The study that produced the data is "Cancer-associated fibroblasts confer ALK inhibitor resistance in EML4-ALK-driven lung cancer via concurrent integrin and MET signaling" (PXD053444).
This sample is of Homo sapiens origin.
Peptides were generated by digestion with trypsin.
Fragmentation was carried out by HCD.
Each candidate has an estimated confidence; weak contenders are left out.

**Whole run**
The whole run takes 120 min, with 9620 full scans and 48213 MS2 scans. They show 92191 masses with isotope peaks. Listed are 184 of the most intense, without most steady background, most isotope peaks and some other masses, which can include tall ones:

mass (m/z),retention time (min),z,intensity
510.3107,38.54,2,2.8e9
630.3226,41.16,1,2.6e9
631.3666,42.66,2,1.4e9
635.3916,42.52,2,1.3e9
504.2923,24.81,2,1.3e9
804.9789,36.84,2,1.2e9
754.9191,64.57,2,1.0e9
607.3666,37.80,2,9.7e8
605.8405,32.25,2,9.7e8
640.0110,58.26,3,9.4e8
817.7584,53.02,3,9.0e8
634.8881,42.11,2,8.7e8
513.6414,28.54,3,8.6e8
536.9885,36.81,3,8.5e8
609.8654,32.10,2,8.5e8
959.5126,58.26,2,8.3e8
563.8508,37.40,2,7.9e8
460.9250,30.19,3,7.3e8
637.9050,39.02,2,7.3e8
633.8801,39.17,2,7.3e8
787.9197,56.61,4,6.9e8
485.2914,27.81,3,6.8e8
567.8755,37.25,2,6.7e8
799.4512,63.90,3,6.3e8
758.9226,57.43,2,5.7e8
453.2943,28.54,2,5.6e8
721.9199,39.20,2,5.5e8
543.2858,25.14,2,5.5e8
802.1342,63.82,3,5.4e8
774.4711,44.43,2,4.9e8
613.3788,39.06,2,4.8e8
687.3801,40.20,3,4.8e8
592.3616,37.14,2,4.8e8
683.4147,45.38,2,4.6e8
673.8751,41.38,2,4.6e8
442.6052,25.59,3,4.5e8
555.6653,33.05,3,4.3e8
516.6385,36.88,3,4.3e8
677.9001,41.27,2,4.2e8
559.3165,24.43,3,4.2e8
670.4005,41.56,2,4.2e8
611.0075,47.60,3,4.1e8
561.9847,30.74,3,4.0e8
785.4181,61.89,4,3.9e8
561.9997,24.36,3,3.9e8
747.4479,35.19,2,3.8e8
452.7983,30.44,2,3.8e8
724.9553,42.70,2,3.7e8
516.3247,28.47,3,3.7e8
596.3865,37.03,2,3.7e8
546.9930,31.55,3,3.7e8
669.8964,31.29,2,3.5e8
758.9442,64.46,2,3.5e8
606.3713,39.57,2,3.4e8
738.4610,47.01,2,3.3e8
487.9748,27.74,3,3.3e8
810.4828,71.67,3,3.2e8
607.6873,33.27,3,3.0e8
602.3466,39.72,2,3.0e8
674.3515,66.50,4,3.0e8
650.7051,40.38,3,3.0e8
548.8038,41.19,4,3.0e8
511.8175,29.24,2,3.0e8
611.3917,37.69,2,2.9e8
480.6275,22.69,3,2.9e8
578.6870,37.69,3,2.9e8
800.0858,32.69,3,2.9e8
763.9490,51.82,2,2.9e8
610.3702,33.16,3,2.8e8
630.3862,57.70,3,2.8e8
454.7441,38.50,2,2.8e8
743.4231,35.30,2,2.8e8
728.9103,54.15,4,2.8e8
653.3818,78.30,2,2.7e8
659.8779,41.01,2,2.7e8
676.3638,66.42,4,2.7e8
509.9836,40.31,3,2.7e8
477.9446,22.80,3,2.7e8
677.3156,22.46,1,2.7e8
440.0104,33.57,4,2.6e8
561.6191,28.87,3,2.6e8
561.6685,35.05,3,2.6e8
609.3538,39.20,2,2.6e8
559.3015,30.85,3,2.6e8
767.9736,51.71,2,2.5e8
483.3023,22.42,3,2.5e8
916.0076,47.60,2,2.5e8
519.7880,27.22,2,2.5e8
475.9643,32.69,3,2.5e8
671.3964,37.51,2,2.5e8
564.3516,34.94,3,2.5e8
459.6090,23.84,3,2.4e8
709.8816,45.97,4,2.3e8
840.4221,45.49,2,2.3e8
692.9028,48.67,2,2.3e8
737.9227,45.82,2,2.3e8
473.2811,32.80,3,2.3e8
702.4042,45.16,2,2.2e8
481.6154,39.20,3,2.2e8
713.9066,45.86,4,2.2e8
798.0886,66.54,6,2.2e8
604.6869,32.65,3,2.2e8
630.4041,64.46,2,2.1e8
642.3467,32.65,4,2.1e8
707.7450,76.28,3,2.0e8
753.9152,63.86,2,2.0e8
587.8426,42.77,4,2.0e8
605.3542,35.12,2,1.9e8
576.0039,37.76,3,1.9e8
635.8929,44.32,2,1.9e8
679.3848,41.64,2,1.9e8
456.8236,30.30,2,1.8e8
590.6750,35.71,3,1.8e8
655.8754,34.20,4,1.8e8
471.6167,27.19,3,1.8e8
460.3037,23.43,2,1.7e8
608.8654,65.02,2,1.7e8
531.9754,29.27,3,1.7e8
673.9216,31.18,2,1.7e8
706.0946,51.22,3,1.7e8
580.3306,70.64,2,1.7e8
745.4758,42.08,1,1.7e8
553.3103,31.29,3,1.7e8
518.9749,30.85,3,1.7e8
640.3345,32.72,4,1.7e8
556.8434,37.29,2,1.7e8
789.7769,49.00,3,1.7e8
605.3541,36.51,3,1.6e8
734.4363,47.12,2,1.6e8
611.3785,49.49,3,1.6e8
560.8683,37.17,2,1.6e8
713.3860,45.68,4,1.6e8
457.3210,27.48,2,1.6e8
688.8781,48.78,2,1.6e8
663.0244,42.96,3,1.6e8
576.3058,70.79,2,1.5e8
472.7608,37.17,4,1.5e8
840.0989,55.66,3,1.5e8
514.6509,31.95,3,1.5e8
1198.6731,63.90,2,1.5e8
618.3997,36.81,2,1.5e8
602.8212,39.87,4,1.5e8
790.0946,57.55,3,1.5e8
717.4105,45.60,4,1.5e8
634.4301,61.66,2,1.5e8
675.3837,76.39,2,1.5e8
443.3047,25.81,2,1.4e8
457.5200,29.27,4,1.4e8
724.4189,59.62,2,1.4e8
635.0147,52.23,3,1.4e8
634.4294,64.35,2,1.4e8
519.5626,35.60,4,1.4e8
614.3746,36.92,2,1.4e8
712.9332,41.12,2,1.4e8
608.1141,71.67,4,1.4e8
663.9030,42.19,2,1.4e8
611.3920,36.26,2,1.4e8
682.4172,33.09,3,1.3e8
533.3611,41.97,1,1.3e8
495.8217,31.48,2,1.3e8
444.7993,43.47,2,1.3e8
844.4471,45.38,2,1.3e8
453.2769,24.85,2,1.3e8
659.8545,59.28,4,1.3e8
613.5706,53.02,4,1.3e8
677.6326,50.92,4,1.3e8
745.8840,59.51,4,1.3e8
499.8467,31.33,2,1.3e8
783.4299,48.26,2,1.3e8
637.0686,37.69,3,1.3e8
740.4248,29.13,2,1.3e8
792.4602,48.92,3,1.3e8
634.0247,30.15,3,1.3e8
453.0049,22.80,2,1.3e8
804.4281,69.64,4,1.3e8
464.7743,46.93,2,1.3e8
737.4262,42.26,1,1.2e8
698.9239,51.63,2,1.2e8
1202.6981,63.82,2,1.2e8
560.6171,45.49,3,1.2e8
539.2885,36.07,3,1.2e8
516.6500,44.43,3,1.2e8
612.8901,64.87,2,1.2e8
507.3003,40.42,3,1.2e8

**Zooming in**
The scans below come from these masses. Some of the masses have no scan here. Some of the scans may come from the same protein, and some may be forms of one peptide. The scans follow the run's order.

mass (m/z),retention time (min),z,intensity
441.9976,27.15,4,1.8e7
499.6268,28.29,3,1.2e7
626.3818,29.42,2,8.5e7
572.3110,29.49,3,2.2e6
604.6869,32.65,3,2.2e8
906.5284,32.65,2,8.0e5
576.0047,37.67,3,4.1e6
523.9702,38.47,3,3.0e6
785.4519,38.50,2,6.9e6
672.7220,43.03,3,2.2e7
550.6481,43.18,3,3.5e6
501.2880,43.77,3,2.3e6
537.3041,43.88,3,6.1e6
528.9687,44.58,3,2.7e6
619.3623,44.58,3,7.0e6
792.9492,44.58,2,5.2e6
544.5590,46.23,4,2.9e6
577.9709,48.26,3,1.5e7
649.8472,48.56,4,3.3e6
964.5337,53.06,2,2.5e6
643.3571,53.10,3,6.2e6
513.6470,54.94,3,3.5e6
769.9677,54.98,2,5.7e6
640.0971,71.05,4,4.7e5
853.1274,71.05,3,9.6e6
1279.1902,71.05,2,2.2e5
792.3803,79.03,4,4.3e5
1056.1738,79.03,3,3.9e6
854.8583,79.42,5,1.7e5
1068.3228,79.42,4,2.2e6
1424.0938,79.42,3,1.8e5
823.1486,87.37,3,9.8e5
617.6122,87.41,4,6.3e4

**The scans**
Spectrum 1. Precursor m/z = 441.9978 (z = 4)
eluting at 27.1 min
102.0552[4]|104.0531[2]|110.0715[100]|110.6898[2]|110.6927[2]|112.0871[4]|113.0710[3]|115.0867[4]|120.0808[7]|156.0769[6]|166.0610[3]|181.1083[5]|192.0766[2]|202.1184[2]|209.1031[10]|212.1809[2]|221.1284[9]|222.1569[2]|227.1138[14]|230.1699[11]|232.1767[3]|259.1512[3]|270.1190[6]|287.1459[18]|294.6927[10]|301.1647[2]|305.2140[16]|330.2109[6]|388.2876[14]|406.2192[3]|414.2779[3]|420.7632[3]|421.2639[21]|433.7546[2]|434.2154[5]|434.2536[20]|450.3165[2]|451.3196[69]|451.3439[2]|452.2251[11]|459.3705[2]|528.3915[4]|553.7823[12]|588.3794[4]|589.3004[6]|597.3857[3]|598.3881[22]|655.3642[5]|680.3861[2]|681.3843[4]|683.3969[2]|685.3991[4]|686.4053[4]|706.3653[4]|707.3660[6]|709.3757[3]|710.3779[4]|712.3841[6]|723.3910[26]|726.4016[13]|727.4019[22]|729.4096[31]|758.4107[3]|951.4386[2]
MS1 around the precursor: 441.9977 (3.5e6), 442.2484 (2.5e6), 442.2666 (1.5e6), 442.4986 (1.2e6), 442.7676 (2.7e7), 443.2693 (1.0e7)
Peak assignments:
451.3196,y(1) +K(+304.21)
588.3794,y(2) +H
294.6927,y(2)^2+
330.2109,y(3)^2+ +A
553.7823,b(7)^2+
589.3004,b(8)^2+ +A
758.4107,b(4)-17
102.0552,E immonium
104.0531,M immonium
110.0715,H immonium
112.0871,R-17 immonium
305.2140,cleaved tag
Match: (+304.21)-QARDMAEAHK(+304.21)
Assignment confidence: long shot
Protein: 26S proteasome non-ATPase regulatory subunit 9 (PSMD9, O00233), if the peptide is right

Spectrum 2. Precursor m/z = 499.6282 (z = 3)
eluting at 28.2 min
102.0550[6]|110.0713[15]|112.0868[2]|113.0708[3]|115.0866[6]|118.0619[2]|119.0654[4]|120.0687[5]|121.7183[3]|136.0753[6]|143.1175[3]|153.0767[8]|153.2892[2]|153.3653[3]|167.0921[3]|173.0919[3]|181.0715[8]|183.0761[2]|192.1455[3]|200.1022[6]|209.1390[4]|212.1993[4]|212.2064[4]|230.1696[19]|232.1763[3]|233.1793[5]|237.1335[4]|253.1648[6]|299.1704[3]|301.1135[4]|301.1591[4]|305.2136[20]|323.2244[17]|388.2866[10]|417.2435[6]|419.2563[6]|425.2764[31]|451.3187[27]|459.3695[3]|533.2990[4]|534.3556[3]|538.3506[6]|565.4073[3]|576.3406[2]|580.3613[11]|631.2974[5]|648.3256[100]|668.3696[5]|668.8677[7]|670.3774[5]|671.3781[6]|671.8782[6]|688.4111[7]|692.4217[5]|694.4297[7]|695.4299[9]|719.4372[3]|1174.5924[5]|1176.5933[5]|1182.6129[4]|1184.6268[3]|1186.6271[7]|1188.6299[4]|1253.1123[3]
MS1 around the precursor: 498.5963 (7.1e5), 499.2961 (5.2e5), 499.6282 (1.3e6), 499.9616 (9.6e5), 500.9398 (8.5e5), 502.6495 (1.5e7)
Peak assignments:
451.3187,y(1) +K(+304.21)
580.3613,y(2) +E
425.2764,y(4)^2+ +LR
419.2563,b(1) +(+304.21)-N
533.2990,b(2) +N
648.3256,b(3) +D
719.4372,y(3)-17
631.2974,b(3)-17
102.0550,E immonium
112.0868,R-17 immonium
305.2136,cleaved tag
Match: (+304.21)-NNDLREK(+304.21)
Assignment confidence: very likely
Protein: Ribosome-binding protein 1 (RRBP1, Q9P2E9) (or a close relative)

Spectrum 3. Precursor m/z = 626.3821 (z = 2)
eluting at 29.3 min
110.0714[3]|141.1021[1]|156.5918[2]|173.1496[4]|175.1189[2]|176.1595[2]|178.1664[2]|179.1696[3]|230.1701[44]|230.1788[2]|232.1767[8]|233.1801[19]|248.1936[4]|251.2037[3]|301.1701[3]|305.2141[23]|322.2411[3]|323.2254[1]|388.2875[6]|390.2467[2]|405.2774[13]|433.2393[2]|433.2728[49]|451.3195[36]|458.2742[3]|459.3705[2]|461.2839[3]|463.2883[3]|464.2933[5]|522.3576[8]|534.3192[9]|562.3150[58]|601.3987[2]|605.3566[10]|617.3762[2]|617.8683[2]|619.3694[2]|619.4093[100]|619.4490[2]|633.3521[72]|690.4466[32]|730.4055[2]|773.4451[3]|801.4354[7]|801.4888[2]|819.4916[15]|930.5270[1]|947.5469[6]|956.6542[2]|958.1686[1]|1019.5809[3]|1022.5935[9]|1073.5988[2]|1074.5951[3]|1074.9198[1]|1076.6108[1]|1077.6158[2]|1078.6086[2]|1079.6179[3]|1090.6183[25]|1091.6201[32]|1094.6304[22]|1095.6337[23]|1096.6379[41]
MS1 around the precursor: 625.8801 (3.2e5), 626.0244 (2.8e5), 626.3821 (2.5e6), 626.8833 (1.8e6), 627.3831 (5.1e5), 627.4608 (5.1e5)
Peak assignments:
451.3195,y(1) +K(+304.21)
522.3576,y(2) +A
619.4093,y(3) +P
690.4466,y(4) +A
819.4916,y(5) +E
433.2728,b(2) +(+304.21)-GA
562.3150,b(3) +E
633.3521,b(4) +A
730.4055,b(5) +P
801.4354,b(6) +A
601.3987,y(3)-18
405.2774,a(2)
534.3192,a(3)
605.3566,a(4)
773.4451,a(6)
617.3762,p-18^2+
617.8683,p-17^2+
305.2141,cleaved tag
Match: (+304.21)-GAEAPAK(+304.21)
Assignment confidence: likely

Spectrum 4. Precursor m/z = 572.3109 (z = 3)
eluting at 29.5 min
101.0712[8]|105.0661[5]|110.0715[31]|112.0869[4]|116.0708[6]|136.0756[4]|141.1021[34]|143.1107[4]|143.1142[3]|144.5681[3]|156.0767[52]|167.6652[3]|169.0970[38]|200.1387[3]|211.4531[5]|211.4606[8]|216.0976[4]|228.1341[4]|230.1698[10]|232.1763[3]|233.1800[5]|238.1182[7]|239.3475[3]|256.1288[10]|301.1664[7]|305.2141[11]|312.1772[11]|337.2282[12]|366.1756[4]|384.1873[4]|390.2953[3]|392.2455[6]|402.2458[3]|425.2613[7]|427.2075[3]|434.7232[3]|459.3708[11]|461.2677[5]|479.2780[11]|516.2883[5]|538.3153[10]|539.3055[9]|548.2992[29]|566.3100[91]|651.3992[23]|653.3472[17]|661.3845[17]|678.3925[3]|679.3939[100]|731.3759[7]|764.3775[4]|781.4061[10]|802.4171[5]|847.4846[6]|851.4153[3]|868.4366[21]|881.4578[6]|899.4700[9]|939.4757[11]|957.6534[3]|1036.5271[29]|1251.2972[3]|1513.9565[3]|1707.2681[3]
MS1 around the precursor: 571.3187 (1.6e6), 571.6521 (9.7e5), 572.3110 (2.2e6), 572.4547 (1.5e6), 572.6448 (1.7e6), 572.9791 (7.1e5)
Peak assignments:
156.0767,y(1) +H
312.1772,y(2) +R
425.2613,y(3) +L
539.3055,y(4) +N
653.3472,y(5) +N
781.4061,y(6) +Q
868.4366,y(7) +S
434.7232,y(7)^2+
939.4757,y(8) +A
1036.5271,y(9) +P
392.2455,b(1) +(+304.21)-S
479.2780,b(2) +S
566.3100,b(3) +S
679.3939,b(4) +L
847.4846,b(6) +PA
764.3775,y(6)-17
851.4153,y(7)-17
461.2677,b(2)-18
548.2992,b(3)-18
661.3845,b(4)-18
538.3153,a(3)
651.3992,a(4)
141.1021,internal PA-28
169.0970,internal PA
200.1387,internal NL-28
216.0976,internal SQ
228.1341,internal NL
238.1182,internal PAS-18
256.1288,internal PAS
384.1873,internal PASQ
101.0712,Q immonium
110.0715,H immonium
112.0869,R-17 immonium
305.2141,cleaved tag
Match: (+304.21)-SSSLPASQNNLRH
Assignment confidence: near certain
Protein: ADP-ribosylation factor-like protein 2-binding protein (ARL2BP, Q9Y2Y0)

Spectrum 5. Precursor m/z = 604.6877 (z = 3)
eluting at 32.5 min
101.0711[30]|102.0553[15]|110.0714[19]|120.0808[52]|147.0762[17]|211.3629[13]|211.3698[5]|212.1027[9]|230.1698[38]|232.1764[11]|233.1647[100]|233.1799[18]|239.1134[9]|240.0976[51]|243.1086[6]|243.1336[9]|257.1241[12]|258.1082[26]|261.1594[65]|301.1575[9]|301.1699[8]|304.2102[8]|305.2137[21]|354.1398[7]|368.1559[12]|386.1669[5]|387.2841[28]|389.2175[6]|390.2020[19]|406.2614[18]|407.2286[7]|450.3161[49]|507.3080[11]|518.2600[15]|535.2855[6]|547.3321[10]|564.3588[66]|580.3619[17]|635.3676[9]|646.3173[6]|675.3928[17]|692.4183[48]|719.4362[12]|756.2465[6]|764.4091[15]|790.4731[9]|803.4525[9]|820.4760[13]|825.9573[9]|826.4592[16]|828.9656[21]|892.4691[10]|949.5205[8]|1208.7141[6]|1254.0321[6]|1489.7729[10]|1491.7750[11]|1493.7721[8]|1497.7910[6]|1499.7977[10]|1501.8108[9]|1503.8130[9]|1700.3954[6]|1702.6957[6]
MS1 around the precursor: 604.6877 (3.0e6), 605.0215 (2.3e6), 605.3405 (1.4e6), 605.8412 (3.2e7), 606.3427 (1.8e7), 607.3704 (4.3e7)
Peak assignments:
580.3619,y(2) +EK(+304.21)
406.2614,b(1) +(+304.21)-T
507.3080,b(2) +T
635.3676,b(3) +Q
764.4091,b(4) +E
892.4691,b(5) +Q
719.4362,y(3)-17
790.4731,y(4)-17
101.0711,Q immonium
102.0553,E immonium
305.2137,cleaved tag
Match: (+304.21)-TTQEQLAREK(+304.21)
Assignment confidence: very likely
Protein: Ribosome-binding protein 1 (RRBP1, Q9P2E9)

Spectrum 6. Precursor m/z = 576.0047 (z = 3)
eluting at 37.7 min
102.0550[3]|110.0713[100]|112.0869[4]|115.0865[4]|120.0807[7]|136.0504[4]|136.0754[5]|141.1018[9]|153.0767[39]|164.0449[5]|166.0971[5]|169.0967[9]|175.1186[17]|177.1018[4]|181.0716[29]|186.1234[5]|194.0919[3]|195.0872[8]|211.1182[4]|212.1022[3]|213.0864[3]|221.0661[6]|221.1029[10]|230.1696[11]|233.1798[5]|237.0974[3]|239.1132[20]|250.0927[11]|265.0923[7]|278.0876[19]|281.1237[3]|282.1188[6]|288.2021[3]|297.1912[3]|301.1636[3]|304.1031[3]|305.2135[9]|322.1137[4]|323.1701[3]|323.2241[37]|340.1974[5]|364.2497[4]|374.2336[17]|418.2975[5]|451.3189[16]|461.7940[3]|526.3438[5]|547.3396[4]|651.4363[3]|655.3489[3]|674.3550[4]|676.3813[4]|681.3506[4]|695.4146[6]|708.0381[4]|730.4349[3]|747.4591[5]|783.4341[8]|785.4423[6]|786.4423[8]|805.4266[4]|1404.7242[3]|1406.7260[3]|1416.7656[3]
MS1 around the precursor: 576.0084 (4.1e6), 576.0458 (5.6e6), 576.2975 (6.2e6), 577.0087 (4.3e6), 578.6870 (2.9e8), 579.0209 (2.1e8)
Peak assignments:
451.3189,y(1) +K(+304.21)
651.4363,y(3) +SL
418.2975,b(1) +(+304.21)-L
547.3396,b(2) +E
676.3813,b(3) +E
805.4266,b(4) +E
102.0550,E immonium
112.0869,R-17 immonium
305.2135,cleaved tag
Match: (+304.21)-LEEENRSLK(+304.21)
Assignment confidence: likely
Protein: B-cell receptor-associated protein 31 (BCAP31, P51572), if the peptide is right

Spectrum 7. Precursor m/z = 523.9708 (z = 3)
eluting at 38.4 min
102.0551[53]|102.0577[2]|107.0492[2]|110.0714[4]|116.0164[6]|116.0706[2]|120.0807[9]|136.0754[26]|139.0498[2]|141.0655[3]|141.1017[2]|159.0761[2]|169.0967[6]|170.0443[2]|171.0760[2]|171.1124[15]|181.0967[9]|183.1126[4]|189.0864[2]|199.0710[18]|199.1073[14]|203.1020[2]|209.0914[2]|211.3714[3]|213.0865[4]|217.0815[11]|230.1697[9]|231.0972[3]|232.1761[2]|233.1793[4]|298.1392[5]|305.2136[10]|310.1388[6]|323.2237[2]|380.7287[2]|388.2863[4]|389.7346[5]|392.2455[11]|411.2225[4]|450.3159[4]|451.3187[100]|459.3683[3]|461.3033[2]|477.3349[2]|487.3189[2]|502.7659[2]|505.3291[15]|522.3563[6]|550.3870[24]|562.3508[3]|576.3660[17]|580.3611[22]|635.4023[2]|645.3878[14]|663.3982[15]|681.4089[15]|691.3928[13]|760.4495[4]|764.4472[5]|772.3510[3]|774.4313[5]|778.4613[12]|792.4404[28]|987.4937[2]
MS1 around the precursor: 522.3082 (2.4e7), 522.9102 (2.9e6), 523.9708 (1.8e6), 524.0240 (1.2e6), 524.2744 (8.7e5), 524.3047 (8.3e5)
Peak assignments:
451.3187,y(1) +K(+304.21)
580.3611,y(2) +E
681.4089,y(3) +T
778.4613,y(4) +P
389.7346,y(4)^2+
392.2455,b(1) +(+304.21)-S
505.3291,b(2) +I
576.3660,b(3) +A
663.3982,b(4) +S
792.4404,b(5) +E
562.3508,y(2)-18
760.4495,y(4)-18
380.7287,y(4)-18^2+
487.3189,b(2)-18
645.3878,b(4)-18
774.4313,b(5)-18
477.3349,a(2)
635.4023,a(4)
764.4472,a(5)
141.0655,internal AS-18
159.0761,internal AS
171.1124,internal PT-28
181.0967,internal PT-18
189.0864,internal SE-28
199.0710,internal SE-18
199.1073,internal PT
203.1020,internal TE-28
213.0865,internal TE-18
217.0815,internal SE
231.0972,internal TE
102.0551,E immonium
305.2136,cleaved tag
Match: (+304.21)-SIASEPTEK(+304.21)
Assignment confidence: near certain
Protein: Integrin alpha-1 (ITGA1, P56199)

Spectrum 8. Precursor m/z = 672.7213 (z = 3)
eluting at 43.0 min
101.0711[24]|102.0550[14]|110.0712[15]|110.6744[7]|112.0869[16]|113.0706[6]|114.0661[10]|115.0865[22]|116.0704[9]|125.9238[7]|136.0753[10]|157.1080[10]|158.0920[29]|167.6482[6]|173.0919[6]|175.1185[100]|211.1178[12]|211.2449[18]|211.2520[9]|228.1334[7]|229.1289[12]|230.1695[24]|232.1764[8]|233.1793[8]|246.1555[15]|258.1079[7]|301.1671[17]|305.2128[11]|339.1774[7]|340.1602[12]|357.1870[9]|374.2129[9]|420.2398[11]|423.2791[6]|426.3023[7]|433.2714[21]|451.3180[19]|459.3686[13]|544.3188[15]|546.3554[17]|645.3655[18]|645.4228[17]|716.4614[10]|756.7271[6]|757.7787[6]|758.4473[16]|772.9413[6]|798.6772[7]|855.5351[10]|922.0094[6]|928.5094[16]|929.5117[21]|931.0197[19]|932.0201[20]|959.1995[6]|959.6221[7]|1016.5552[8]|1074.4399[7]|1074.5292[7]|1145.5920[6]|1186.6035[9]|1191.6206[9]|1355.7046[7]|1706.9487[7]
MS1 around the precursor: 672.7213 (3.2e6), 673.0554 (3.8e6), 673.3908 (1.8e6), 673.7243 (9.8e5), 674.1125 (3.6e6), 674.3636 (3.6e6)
Peak assignments:
175.1185,y(1) +R
246.1555,y(2) +A
374.2129,y(3) +Q
544.3188,y(5) +AV
645.3655,y(6) +T
758.4473,y(7) +I
433.2714,b(1) +(+304.21)-Q
546.3554,b(2) +L
645.4228,b(3) +V
716.4614,b(4) +A
157.1080,y(1)-18
158.0920,y(1)-17
229.1289,y(2)-17
357.1870,y(3)-17
855.5351,b(5)-17
101.0711,Q immonium
102.0550,E immonium
112.0869,R-17 immonium
305.2128,cleaved tag
Match: (+304.21)-QLVAREQEITAVQAR
Assignment confidence: near certain
Protein: Ribosome-binding protein 1 (RRBP1, Q9P2E9)

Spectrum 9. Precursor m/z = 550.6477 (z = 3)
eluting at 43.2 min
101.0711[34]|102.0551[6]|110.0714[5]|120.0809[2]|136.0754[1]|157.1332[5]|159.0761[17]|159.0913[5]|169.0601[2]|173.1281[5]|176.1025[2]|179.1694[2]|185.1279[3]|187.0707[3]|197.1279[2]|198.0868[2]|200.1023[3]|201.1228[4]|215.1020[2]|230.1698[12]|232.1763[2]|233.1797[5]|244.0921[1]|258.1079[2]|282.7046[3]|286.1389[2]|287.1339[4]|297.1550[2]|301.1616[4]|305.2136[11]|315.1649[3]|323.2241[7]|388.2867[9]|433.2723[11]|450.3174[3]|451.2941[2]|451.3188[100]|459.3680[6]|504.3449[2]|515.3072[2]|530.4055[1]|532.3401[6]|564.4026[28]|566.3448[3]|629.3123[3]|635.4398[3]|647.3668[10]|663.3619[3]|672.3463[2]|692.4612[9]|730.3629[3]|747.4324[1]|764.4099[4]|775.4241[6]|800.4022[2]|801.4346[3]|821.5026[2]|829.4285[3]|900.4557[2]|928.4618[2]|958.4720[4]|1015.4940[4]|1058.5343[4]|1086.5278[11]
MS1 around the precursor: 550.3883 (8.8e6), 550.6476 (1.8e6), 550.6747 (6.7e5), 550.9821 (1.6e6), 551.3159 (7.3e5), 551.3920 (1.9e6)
Peak assignments:
451.3188,y(1) +K(+304.21)
564.4026,y(2) +L
282.7046,y(2)^2+
635.4398,y(3) +A
692.4612,y(4) +G
821.5026,y(5) +E
159.0761,b(2) +SA
287.1339,b(3) +Q
629.3123,b(5) +WR
730.3629,b(6) +T
829.4285,b(7) +V
958.4720,b(8) +E
1015.4940,b(9) +G
1086.5278,b(10) +A
801.4346,a(7)
1058.5343,a(10)
157.1332,internal AL-28
169.0601,internal EG-18
173.1281,internal TV-28
185.1279,internal AL
187.0707,internal EG
200.1023,internal AQ
201.1228,internal TV
258.1079,internal EGA
286.1389,internal VEG
101.0711,Q immonium
102.0551,E immonium
159.0913,W immonium
305.2136,cleaved tag
Match: SAQWRTVEGALK(+304.21)
Assignment confidence: near certain
Protein: MICOS complex subunit MIC60 (IMMT, Q16891)

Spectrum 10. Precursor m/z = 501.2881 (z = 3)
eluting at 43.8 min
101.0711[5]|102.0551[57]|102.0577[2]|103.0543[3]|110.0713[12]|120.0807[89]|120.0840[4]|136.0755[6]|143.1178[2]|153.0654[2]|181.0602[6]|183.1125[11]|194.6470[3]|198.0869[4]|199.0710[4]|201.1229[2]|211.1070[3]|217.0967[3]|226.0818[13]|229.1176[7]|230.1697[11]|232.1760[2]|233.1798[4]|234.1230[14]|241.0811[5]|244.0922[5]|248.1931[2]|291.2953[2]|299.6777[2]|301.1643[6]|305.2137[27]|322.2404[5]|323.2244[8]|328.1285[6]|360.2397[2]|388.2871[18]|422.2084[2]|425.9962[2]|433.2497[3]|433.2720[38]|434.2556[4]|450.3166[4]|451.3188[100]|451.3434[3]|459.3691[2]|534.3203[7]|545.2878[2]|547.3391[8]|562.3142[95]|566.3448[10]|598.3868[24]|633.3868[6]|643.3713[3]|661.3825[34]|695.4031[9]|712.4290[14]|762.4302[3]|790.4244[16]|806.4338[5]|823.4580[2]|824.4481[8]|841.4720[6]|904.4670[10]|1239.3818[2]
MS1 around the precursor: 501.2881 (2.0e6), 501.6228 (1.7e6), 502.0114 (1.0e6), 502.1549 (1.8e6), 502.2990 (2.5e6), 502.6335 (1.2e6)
Peak assignments:
451.3188,y(1) +K(+304.21)
598.3868,y(2) +F
712.4290,y(3) +N
841.4720,y(4) +E
433.2720,b(1) +(+304.21)-Q
562.3142,b(2) +E
661.3825,b(3) +V
790.4244,b(4) +E
904.4670,b(5) +N
695.4031,y(3)-17
823.4580,y(4)-18
824.4481,y(4)-17
545.2878,b(2)-17
643.3713,b(3)-18
534.3203,a(2)
633.3868,a(3)
762.4302,a(4)
201.1229,internal EV-28
211.1070,internal EV-18
226.0818,internal EN-18
229.1176,internal EV
244.0922,internal EN
101.0711,Q immonium
102.0551,E immonium
120.0807,F immonium
305.2137,cleaved tag
Match: (+304.21)-QEVENFK(+304.21)
Assignment confidence: near certain
Protein: La-related protein 1 (LARP1, Q6PKG0) (or a close relative)

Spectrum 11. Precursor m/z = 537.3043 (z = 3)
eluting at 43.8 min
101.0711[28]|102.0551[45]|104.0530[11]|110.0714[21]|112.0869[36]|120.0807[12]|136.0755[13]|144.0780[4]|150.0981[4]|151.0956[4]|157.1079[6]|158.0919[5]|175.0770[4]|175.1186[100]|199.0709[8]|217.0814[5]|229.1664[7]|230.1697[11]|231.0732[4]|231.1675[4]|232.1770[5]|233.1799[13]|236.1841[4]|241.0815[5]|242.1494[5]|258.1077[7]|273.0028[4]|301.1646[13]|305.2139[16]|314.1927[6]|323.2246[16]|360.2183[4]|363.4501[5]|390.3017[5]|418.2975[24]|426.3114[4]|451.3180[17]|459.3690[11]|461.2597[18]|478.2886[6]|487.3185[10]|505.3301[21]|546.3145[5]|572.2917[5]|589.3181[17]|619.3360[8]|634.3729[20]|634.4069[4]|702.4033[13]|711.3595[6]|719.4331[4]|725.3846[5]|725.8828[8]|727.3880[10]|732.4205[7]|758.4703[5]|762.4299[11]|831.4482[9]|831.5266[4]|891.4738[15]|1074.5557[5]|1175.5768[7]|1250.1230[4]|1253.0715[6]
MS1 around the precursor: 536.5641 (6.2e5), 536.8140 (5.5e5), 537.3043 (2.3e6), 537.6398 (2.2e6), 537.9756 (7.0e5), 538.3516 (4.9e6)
Peak assignments:
175.1186,y(1) +R
478.2886,y(3) +FR
719.4331,y(5) +LQ
360.2183,y(5)^2+
418.2975,b(1) +(+304.21)-L
505.3301,b(2) +S
634.3729,b(3) +E
762.4299,b(4) +Q
891.4738,b(5) +E
157.1079,y(1)-18
158.0919,y(1)-17
314.1927,y(2)-17
461.2597,y(3)-17
589.3181,y(4)-17
702.4033,y(5)-17
831.4482,y(6)-17
1175.5768,y(9)-17
487.3185,b(2)-18
390.3017,a(1)
199.0709,internal SE-18
217.0814,internal SE
242.1494,internal LQ
258.1077,internal EQ
101.0711,Q immonium
102.0551,E immonium
112.0869,R-17 immonium
120.0807,F immonium
305.2139,cleaved tag
Match: (+304.21)-LSEQELQFRR
Assignment confidence: near certain
Protein: MICOS complex subunit MIC60 (IMMT, Q16891)

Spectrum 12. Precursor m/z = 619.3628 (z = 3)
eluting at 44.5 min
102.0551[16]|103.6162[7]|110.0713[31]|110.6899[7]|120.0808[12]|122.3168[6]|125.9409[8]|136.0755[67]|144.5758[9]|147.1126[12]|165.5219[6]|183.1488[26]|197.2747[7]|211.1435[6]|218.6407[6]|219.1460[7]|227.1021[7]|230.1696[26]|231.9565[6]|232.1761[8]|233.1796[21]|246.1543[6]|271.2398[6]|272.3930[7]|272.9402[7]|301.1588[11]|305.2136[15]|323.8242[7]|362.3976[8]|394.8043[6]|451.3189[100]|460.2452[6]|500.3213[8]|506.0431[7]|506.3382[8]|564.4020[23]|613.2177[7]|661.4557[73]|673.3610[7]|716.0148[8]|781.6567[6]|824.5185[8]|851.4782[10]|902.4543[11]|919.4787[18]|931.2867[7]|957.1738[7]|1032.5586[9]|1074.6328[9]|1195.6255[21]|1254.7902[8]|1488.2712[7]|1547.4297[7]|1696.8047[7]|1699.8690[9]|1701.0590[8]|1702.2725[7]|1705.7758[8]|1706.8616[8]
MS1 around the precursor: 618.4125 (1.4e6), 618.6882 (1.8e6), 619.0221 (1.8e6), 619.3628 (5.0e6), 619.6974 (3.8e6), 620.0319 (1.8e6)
Peak assignments:
451.3189,y(1) +K(+304.21)
564.4020,y(2) +I
661.4557,y(3) +P
824.5185,y(4) +Y
919.4787,b(5)
460.2452,b(5)^2+
1032.5586,b(6) +I
1195.6255,b(7) +Y
902.4543,b(5)-17
183.1488,internal PI-28
211.1435,internal PI
102.0551,E immonium
136.0755,Y immonium
305.2136,cleaved tag
Match: (+304.21)-ERAEEIYPIK(+304.21)
Assignment confidence: near certain
Protein: Caspase-4 (CASP4, P49662)

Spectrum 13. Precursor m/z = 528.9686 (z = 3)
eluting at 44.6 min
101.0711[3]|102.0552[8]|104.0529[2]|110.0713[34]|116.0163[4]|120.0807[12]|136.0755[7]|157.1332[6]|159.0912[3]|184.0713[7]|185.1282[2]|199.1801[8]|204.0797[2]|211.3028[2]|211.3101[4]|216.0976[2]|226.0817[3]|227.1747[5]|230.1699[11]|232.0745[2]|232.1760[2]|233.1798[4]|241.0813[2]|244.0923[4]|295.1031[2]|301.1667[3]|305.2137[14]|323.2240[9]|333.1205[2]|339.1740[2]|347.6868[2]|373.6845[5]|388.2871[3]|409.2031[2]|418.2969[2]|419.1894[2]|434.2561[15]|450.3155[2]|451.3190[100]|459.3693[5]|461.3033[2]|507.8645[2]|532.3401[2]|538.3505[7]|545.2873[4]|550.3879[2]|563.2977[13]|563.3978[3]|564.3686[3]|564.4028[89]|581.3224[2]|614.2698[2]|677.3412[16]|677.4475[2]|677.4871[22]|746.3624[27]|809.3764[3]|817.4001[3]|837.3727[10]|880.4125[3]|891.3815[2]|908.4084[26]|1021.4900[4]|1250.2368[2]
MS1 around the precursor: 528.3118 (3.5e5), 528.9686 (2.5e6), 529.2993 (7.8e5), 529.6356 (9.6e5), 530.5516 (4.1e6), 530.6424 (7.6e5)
Peak assignments:
451.3190,y(1) +K(+304.21)
564.4028,y(2) +L
677.4871,y(3) +I
434.2561,b(1) +(+304.21)-E
563.2977,b(2) +E
677.3412,b(3) +N
837.3727,b(4) +C(+57.02)
908.4084,b(5) +A
1021.4900,b(6) +I
545.2873,b(2)-18
891.3815,b(5)-17
809.3764,a(4)
880.4125,a(5)
157.1332,internal AI-28
185.1282,internal AI
199.1801,internal IL-28
204.0797,internal C(+57.02)A-28
216.0976,internal EN-28
226.0817,internal EN-18
227.1747,internal IL
232.0745,internal C(+57.02)A
244.0923,internal EN
102.0552,E immonium
305.2137,cleaved tag
Match: (+304.21)-EENC(+57.02)AILK(+304.21)
Assignment confidence: near certain
Protein: Thimet oligopeptidase (THOP1, P52888)

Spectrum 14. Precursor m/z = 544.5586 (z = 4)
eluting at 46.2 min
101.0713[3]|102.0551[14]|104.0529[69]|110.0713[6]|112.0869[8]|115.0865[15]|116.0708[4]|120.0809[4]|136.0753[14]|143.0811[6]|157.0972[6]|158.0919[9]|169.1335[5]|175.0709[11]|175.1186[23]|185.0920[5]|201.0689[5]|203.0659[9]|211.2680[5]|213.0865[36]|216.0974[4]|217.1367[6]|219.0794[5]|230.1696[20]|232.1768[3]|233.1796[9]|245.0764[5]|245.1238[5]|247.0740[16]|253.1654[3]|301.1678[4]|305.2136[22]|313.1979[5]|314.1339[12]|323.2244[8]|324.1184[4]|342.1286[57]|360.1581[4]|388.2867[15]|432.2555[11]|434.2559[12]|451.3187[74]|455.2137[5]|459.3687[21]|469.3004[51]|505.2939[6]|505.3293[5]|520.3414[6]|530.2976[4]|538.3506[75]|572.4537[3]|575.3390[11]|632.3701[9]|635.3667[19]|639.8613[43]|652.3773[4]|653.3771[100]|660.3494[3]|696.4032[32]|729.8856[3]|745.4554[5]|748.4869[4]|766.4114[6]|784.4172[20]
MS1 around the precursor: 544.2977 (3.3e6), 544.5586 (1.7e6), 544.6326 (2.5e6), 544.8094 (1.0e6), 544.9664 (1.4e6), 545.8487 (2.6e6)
Peak assignments:
451.3187,y(1) +K(+304.21)
538.3506,y(2) +S
653.3771,y(3) +D
784.4172,y(4) +M
434.2559,b(1) +(+304.21)-E
505.2939,b(2) +A
469.3004,b(3)^2+ +K(+304.21)
575.3390,b(5)^2+ +PD
639.8613,b(6)^2+ +E
696.4032,b(7)^2+ +L
520.3414,y(2)-18
635.3667,y(3)-18
766.4114,y(4)-18
175.0709,internal DS-28
185.0920,internal PD-28
203.0659,internal DS
213.0865,internal PD
219.0794,internal MD-28
245.0764,internal DE
247.0740,internal MD
324.1184,internal PDE-18
342.1286,internal PDE
360.1581,internal LMD
455.2137,internal PDEL
102.0551,E immonium
104.0529,M immonium
305.2136,cleaved tag
Match: (+304.21)-EAK(+304.21)PDELMDSK(+304.21)
Assignment confidence: likely
Other possibilities: (+304.21)-EAK(+304.21)PEDLMDSK(+304.21) (long shot)
More than one sequence is compatible with the scan.
Protein: Vesicle-associated membrane protein-associated protein A (VAPA, Q9P0L0), if the peptide is right

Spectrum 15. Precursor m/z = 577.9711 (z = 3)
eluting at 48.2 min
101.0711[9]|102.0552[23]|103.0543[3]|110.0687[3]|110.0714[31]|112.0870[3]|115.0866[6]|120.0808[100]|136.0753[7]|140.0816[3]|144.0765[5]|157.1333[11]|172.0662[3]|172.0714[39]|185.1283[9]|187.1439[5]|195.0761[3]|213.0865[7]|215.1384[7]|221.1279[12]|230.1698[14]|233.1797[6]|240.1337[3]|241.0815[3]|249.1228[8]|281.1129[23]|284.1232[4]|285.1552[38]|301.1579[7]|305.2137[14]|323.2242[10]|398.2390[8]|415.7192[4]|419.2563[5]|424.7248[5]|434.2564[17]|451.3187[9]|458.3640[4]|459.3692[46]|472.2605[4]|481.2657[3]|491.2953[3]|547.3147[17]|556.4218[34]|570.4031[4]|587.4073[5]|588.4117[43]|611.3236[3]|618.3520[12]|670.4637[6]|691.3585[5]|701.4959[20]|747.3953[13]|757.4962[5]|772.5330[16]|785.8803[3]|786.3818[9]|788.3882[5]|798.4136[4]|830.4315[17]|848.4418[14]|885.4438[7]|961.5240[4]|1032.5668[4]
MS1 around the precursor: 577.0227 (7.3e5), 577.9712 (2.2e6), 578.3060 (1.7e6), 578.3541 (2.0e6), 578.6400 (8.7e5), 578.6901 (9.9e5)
Peak assignments:
281.1129,y(2) +FD
798.4136,y(6)
885.4438,y(7) +S
434.2564,b(1) +(+304.21)-E
691.3585,b(3) +QE
830.4315,b(4)-17
415.7192,b(4)-17^2+
101.0711,Q immonium
102.0552,E immonium
112.0870,R-17 immonium
120.0808,F immonium
305.2137,cleaved tag
Match: (+304.21)-EQERSFRITFD
Assignment confidence: near certain
Protein: Nuclear pore glycoprotein p62 (NUP62, P37198)

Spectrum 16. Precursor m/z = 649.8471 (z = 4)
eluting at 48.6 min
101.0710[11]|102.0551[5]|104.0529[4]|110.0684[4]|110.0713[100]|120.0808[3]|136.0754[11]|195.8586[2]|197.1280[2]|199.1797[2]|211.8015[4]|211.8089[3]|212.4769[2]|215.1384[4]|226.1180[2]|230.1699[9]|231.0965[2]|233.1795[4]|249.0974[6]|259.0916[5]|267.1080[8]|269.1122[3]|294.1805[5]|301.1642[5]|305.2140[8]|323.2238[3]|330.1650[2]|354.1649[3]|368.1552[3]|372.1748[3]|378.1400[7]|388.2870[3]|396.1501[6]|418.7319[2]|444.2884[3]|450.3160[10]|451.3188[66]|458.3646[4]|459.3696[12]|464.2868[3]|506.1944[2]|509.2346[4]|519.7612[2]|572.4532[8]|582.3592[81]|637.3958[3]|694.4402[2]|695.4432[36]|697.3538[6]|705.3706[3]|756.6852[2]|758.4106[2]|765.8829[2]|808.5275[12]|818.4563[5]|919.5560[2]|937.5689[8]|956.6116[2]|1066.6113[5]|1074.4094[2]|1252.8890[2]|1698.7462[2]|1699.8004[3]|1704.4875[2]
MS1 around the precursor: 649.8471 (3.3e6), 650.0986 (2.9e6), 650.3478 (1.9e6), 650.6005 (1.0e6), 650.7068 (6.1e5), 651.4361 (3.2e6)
Peak assignments:
451.3188,y(1) +K(+304.21)
582.3592,y(2) +M
695.4432,y(3) +L
808.5275,y(4) +L
937.5689,y(5) +E
1066.6113,y(6) +E
418.7319,b(4)^2+
519.7612,b(6)^2+ +SD
697.3538,b(9)^2+ +NLQ
765.8829,b(10)^2+ +H
919.5560,y(5)-18
231.0965,internal EE-28
249.0974,internal HE-18
259.0916,internal EE
267.1080,internal HE
354.1649,internal EEL-18
372.1748,internal EEL
378.1400,internal HEE-18
396.1501,internal HEE
509.2346,internal HEEL
101.0710,Q immonium
102.0551,E immonium
104.0529,M immonium
110.0713,H immonium
136.0754,Y immonium
305.2140,cleaved tag
Match: (+304.21)-RPYDSDNLQHEELLMK(+304.21)
Assignment confidence: near certain
Protein: ELMO domain-containing protein 2 (ELMOD2, Q8IZ81)

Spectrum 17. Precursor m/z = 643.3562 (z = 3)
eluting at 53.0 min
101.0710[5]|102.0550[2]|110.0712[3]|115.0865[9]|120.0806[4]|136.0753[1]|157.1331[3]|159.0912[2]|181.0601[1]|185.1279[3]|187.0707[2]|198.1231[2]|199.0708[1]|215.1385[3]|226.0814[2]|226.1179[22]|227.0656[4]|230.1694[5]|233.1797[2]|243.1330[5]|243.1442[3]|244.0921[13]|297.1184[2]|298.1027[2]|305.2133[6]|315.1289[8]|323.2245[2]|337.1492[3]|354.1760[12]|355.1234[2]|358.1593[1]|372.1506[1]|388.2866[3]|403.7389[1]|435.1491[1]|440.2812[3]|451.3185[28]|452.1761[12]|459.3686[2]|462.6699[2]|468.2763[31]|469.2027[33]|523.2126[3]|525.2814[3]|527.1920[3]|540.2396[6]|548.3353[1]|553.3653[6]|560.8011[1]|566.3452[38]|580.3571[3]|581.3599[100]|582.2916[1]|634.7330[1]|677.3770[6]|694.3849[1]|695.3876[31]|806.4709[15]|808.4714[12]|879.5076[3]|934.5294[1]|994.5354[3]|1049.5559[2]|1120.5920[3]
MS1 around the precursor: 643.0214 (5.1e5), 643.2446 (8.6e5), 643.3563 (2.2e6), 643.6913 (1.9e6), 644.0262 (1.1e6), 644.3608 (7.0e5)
Peak assignments:
451.3185,y(1) +K(+304.21)
566.3452,y(2) +D
695.3876,y(3) +E
808.4714,y(4) +L
879.5076,y(5) +A
994.5354,y(6) +D
468.2763,b(1) +(+304.21)-Y
581.3599,b(2) +I
806.4709,b(4) +PQ
934.5294,b(5) +Q
1049.5559,b(6) +D
1120.5920,b(7) +A
548.3353,y(2)-18
677.3770,y(3)-18
440.2812,a(1)
553.3653,a(2)
157.1331,internal AL-28
185.1279,internal AL
187.0707,internal DA
198.1231,internal PQ-28
215.1385,internal LE-28
226.1179,internal PQ
243.1330,internal LE
244.0921,internal QD
315.1289,internal QDA
354.1760,internal PQQ
358.1593,internal LED
372.1506,internal QQD
469.2027,internal PQQD
540.2396,internal PQQDA
101.0710,Q immonium
102.0550,E immonium
136.0753,Y immonium
305.2133,cleaved tag
Match: (+304.21)-YIPQQDALEDK(+304.21)
Assignment confidence: near certain
Protein: FERM, ARHGEF and pleckstrin domain-containing protein 1 (FARP1, Q9Y4F1)

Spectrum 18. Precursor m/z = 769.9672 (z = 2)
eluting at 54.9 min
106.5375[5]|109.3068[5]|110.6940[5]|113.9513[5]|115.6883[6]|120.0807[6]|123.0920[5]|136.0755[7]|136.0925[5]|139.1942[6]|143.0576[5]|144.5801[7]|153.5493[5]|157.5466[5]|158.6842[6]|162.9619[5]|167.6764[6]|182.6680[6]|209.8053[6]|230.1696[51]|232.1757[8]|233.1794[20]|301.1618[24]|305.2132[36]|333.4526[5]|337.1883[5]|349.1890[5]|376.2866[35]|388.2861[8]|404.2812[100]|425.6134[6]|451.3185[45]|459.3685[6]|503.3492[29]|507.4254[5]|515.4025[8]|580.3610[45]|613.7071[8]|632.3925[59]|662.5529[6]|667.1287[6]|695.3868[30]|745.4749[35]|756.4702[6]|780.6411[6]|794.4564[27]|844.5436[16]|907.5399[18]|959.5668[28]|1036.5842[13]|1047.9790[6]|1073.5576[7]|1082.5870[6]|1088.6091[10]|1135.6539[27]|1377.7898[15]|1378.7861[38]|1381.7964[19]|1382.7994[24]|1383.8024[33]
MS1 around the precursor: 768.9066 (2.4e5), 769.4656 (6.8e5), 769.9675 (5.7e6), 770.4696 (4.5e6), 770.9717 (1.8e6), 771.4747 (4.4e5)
Peak assignments:
451.3185,y(1) +K(+304.21)
580.3610,y(2) +E
695.3868,y(3) +D
794.4564,y(4) +V
907.5399,y(5) +I
1036.5842,y(6) +E
1135.6539,y(7) +V
404.2812,b(1) +(+304.21)-V
503.3492,b(2) +V
632.3925,b(3) +E
745.4749,b(4) +I
844.5436,b(5) +V
959.5668,b(6) +D
1088.6091,b(7) +E
376.2866,a(1)
305.2132,cleaved tag
Match: (+304.21)-VVEIVDEK(+304.21)
Assignment confidence: near certain
Protein: La-related protein 1 (LARP1, Q6PKG0)

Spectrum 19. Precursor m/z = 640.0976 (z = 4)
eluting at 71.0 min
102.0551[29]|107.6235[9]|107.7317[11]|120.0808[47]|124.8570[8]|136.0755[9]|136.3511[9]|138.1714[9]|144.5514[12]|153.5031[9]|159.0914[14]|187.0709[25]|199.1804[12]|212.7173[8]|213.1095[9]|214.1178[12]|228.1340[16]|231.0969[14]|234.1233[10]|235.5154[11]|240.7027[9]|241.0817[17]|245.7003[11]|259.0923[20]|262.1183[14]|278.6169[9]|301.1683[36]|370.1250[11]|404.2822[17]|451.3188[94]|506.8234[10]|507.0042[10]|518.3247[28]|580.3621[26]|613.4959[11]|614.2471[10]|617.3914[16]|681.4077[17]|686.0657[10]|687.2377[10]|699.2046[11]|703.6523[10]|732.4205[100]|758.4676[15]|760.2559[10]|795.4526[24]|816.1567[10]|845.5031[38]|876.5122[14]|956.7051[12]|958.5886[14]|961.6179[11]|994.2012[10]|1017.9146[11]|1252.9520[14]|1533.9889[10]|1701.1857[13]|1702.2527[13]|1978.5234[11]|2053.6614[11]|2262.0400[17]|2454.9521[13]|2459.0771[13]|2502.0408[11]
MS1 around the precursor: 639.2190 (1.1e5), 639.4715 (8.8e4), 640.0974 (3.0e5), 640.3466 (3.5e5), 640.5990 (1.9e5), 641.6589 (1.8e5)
Peak assignments:
451.3188,y(1) +K(+304.21)
580.3621,y(2) +E
681.4077,y(3) +T
795.4526,y(4) +N
404.2822,b(1) +(+304.21)-V
518.3247,b(2) +N
617.3914,b(3) +V
732.4205,b(4) +D
845.5031,b(5) +I
958.5886,b(6) +I
876.5122,y(5)-18
187.0709,internal GE
214.1178,internal NV
228.1340,internal IN
231.0969,internal TE
234.1233,internal NF-28
241.0817,internal EE-18
259.0923,internal EE
262.1183,internal NF
102.0551,E immonium
120.0808,F immonium
Match: (+304.21)-VNVDIINFGEEEVNTEK(+304.21)
Assignment confidence: near certain
Protein: Putative PIP5K1A and PSMD4-like protein (PIPSL, A2A3N6) (or a close relative)

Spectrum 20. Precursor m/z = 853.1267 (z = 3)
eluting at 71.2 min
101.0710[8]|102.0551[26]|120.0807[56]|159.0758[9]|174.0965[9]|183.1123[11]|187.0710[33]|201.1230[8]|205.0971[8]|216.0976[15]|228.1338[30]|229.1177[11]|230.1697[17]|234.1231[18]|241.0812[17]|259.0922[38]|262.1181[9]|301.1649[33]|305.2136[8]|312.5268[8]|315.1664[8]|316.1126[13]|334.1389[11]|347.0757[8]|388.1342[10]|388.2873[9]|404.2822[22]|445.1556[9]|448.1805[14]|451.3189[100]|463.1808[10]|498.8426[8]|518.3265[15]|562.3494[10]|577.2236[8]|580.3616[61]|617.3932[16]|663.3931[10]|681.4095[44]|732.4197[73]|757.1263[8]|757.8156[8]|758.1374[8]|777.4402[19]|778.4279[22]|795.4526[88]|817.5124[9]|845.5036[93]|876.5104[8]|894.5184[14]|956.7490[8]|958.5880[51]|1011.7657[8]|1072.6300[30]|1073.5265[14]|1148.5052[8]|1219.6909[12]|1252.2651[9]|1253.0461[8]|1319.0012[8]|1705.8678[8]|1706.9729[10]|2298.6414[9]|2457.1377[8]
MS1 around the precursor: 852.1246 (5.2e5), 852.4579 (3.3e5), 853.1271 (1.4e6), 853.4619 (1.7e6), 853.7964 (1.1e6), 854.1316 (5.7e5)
Same neutral mass as scan 19, at another charge and at about the same time. Recurring here: scan 19's b(3), b(4), b(5), b(6), y(1), y(2), y(3) and y(4).
Peak assignments:
451.3189,y(1) +K(+304.21)
580.3616,y(2) +E
681.4095,y(3) +T
795.4526,y(4) +N
894.5184,y(5) +V
404.2822,b(1) +(+304.21)-V
518.3265,b(2) +N
617.3932,b(3) +V
732.4197,b(4) +D
845.5036,b(5) +I
958.5880,b(6) +I
1072.6300,b(7) +N
1219.6909,b(8) +F
562.3494,y(2)-18
663.3931,y(3)-18
777.4402,y(4)-18
778.4279,y(4)-17
876.5104,y(5)-18
817.5124,a(5)
159.0758,internal GE-28
187.0710,internal GE
201.1230,internal DI-28
205.0971,internal FG
216.0976,internal NT
228.1338,internal IN
229.1177,internal DI
234.1231,internal NF-28
241.0812,internal EE-18
259.0922,internal EE
262.1181,internal NF
315.1664,internal VNT
316.1126,internal GEE
334.1389,internal FGE
388.1342,internal EEE
445.1556,internal GEEE
448.1805,internal NFGE
463.1808,internal FGEE
102.0551,E immonium
120.0807,F immonium
305.2136,cleaved tag
Match: (+304.21)-VNVDIINFGEEEVNTEK(+304.21)
Assignment confidence: near certain
Protein: Putative PIP5K1A and PSMD4-like protein (PIPSL, A2A3N6) (or a close relative)

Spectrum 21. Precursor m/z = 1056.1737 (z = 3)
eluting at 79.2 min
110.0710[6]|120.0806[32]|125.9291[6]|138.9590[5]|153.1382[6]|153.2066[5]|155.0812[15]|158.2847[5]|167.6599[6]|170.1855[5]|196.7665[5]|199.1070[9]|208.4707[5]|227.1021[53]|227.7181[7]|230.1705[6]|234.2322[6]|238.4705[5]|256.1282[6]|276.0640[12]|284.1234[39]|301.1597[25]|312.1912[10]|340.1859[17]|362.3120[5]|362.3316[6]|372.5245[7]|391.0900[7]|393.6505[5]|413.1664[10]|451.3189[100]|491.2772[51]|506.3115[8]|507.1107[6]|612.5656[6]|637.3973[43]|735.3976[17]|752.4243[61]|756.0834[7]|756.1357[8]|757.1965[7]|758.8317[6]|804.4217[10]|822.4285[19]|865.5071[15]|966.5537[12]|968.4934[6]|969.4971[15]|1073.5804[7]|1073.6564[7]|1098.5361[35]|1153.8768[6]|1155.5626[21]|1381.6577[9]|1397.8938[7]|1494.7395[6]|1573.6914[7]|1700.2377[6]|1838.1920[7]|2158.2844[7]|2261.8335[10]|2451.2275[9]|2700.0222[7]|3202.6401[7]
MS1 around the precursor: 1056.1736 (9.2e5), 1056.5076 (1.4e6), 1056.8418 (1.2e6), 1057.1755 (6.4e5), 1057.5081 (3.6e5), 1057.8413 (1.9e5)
Peak assignments:
451.3189,y(1) +K(+304.21)
637.3973,y(2) +W
752.4243,y(3) +D
865.5071,y(4) +I
966.5537,y(5) +T
1573.6914,y(10)
491.2772,b(2) +(+304.21)-AD
735.3976,b(4) +PF
822.4285,b(5) +S
969.4971,b(6) +F
1098.5361,b(7) +E
1155.5626,b(8) +G
1381.6577,b(10) +PE
1494.7395,b(11) +I
804.4217,b(5)-18
155.0812,internal GP
199.1070,internal PE-28
227.1021,internal PE
276.0640,internal DC(+57.02)
284.1234,internal EGP
340.1859,internal PEI
391.0900,internal DC(+57.02)D
413.1664,internal EGPE
120.0806,F immonium
Match: (+304.21)-ADPFSFEGPEIVDC(+57.02)DGC(+57.02)TIDWK(+304.21)
Assignment confidence: near certain
Protein: Nucleosome assembly protein 1-like 4 (NAP1L4, Q99733)

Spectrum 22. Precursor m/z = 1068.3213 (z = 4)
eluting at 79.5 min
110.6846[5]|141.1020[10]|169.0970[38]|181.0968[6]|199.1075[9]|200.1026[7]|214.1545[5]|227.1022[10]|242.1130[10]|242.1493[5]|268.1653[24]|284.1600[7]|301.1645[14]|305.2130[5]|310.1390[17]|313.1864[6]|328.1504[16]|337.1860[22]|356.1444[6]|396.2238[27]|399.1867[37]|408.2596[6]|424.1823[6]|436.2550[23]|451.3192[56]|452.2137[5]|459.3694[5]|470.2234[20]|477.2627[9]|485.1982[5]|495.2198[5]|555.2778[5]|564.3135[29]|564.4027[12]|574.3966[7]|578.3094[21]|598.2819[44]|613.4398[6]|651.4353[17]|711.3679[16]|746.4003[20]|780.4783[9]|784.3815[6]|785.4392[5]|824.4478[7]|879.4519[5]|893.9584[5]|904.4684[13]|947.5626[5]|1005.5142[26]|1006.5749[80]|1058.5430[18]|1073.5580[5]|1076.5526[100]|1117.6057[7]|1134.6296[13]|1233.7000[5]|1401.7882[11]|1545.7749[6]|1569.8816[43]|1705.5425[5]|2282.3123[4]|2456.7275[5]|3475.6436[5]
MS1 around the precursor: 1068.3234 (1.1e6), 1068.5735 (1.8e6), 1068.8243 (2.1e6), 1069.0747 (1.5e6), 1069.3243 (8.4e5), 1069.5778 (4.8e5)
Peak assignments:
451.3192,y(1) +K(+304.21)
564.4027,y(2) +L
651.4353,y(3) +S
780.4783,y(4) +E
1006.5749,y(6) +PE
1134.6296,y(7) +Q
1233.7000,y(8) +V
1401.7882,y(10) +PA
1569.8816,y(12) +PA
785.4392,y(12)^2+
477.2627,b(2) +(+304.21)-GD
578.3094,b(3) +T
746.4003,b(5) +PA
904.4684,b(7) +SA
1005.5142,b(8) +T
1076.5526,b(9) +A
1545.7749,b(14)
1117.6057,y(7)-17
1058.5430,b(9)-18
141.1020,internal PA-28
169.0970,internal PA
181.0968,internal TP-18
199.1075,internal TP
200.1026,internal AQ
214.1545,internal QI-28
227.1022,internal PE
242.1493,internal QI
268.1653,internal VPA
284.1600,internal SVP
310.1390,internal PTE-18
313.1864,internal AQI
328.1504,internal PTE
337.1860,internal PAPA
356.1444,internal PEE
396.2238,internal PAVQ
399.1867,internal APTE
436.2550,internal PAPAV
470.2234,internal PTEAA
564.3135,internal PAPAVQ
598.2819,internal PTEAAQ
305.2130,cleaved tag
Match: (+304.21)-GDTPASATAPTEAAQIISAAGDTLSVPAPAVQPEESLK(+304.21)
Assignment confidence: very likely
Protein: MICOS complex subunit MIC60 (IMMT, Q16891)

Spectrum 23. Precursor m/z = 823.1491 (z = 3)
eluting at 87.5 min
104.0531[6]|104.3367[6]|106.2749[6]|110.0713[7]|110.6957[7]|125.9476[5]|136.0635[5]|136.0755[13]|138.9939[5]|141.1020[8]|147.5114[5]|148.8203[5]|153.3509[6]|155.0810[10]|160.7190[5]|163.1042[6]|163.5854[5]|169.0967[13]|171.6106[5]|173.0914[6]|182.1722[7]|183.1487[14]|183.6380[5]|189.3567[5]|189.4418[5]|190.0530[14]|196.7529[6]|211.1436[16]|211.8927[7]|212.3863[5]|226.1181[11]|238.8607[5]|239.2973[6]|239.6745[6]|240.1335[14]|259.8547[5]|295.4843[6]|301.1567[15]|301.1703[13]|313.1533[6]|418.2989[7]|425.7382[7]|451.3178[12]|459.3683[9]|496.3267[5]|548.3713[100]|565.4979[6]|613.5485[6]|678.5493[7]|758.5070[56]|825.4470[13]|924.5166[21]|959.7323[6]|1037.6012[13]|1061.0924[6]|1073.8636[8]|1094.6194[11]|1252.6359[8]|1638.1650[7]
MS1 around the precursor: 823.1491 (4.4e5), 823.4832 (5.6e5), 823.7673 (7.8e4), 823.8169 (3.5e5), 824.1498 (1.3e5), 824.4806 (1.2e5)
Peak assignments:
451.3178,y(1) +K(+304.21)
548.3713,y(2) +P
758.5070,y(4) +PL
418.2989,b(1) +(+304.21)-L
825.4470,b(4) +FEM
924.5166,b(5) +V
1037.6012,b(6) +L
1094.6194,b(7) +G
141.1020,internal PA-28
155.0810,internal GP
169.0967,internal PA
183.1487,internal PL-28
211.1436,internal PL
226.1181,internal GPA
240.1335,internal PAA
104.0531,M immonium
136.0755,Y immonium
Match: (+304.21)-LFEMVLGPAAYNVPLPK(+304.21)
Assignment confidence: near certain
Protein: MICOS complex subunit MIC60 (IMMT, Q16891)

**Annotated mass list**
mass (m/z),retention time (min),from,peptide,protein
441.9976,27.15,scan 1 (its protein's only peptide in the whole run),(+304.21)-QARDMAEAHK(+304.21) (only a guess),"PSMD9, if the peptide is right (rests on one peptide)"
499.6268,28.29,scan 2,(+304.21)-NNDLREK(+304.21),RRBP1 (or a close relative)
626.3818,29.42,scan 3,(+304.21)-GAEAPAK(+304.21) (uncertain),-
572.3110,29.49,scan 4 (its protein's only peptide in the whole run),(+304.21)-SSSLPASQNNLRH,ARL2BP (rests on one peptide)
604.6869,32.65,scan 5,(+304.21)-TTQEQLAREK(+304.21),RRBP1
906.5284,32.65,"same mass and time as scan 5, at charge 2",(+304.21)-TTQEQLAREK(+304.21),RRBP1
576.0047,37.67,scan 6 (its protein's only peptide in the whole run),(+304.21)-LEEENRSLK(+304.21) (uncertain),"BCAP31, if the peptide is right (rests on one peptide)"
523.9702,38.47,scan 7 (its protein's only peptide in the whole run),(+304.21)-SIASEPTEK(+304.21),ITGA1 (rests on one peptide)
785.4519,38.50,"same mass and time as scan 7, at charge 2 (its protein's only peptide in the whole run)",(+304.21)-SIASEPTEK(+304.21),ITGA1 (rests on one peptide)
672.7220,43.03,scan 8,(+304.21)-QLVAREQEITAVQAR,RRBP1
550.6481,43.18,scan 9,SAQWRTVEGALK(+304.21),IMMT
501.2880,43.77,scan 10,(+304.21)-QEVENFK(+304.21),LARP1 (or a close relative)
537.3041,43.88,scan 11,(+304.21)-LSEQELQFRR,IMMT
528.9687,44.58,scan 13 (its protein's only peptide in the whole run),(+304.21)-EENC(+57.02)AILK(+304.21),THOP1 (rests on one peptide)
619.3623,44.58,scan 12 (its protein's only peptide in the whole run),(+304.21)-ERAEEIYPIK(+304.21),CASP4 (rests on one peptide)
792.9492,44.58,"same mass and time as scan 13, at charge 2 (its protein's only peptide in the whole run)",(+304.21)-EENC(+57.02)AILK(+304.21),THOP1 (rests on one peptide)
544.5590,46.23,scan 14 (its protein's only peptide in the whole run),(+304.21)-EAK(+304.21)PDELMDSK(+304.21) (uncertain),"VAPA, if the peptide is right (rests on one peptide)"
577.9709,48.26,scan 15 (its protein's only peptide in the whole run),(+304.21)-EQERSFRITFD,NUP62 (rests on one peptide)
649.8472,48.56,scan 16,(+304.21)-RPYDSDNLQHEELLMK(+304.21),ELMOD2
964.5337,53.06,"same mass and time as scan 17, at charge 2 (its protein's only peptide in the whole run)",(+304.21)-YIPQQDALEDK(+304.21),FARP1 (rests on one peptide)
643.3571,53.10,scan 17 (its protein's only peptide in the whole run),(+304.21)-YIPQQDALEDK(+304.21),FARP1 (rests on one peptide)
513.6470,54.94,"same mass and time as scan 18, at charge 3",(+304.21)-VVEIVDEK(+304.21),LARP1
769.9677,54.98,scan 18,(+304.21)-VVEIVDEK(+304.21),LARP1
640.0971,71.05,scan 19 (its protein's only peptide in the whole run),(+304.21)-VNVDIINFGEEEVNTEK(+304.21),PIPSL (or a close relative) (rests on one peptide)
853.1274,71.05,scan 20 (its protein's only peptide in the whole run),(+304.21)-VNVDIINFGEEEVNTEK(+304.21),PIPSL (or a close relative) (rests on one peptide)
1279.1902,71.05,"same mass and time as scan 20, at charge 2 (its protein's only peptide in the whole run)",(+304.21)-VNVDIINFGEEEVNTEK(+304.21),PIPSL (or a close relative) (rests on one peptide)
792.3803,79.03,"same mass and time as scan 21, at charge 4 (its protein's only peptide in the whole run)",(+304.21)-ADPFSFEGPEIVDC(+57.02)DGC(+57.02)TIDWK(+304.21),NAP1L4 (rests on one peptide)
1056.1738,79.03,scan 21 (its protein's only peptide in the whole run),(+304.21)-ADPFSFEGPEIVDC(+57.02)DGC(+57.02)TIDWK(+304.21),NAP1L4 (rests on one peptide)
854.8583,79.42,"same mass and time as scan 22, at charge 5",(+304.21)-GDTPASATAPTEAAQIISAAGDTLSVPAPAVQPEESLK(+304.21),IMMT
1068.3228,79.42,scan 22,(+304.21)-GDTPASATAPTEAAQIISAAGDTLSVPAPAVQPEESLK(+304.21),IMMT
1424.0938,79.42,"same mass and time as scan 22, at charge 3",(+304.21)-GDTPASATAPTEAAQIISAAGDTLSVPAPAVQPEESLK(+304.21),IMMT
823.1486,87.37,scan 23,(+304.21)-LFEMVLGPAAYNVPLPK(+304.21),IMMT
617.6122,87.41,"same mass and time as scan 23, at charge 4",(+304.21)-LFEMVLGPAAYNVPLPK(+304.21),IMMT

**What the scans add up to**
- Scans 2, 5 and 8: 3 peptides of Ribosome-binding protein 1 (RRBP1, Q9P2E9). These scans cover residues 747-761, 1017-1023 and 1376-1385 of its 1410 residues. 1 of the peptides could also come from a close relative.
- Scans 9, 11, 22 and 23: 4 peptides of MICOS complex subunit MIC60 (IMMT, Q16891). These scans cover residues 85-101, 133-170, 271-282 and 517-526 of its 758 residues.
- Scans 10 and 18: 2 peptides of La-related protein 1 (LARP1, Q6PKG0). These scans cover residues 466-473 and 704-710 of its 1096 residues. 1 of the peptides could also come from a close relative.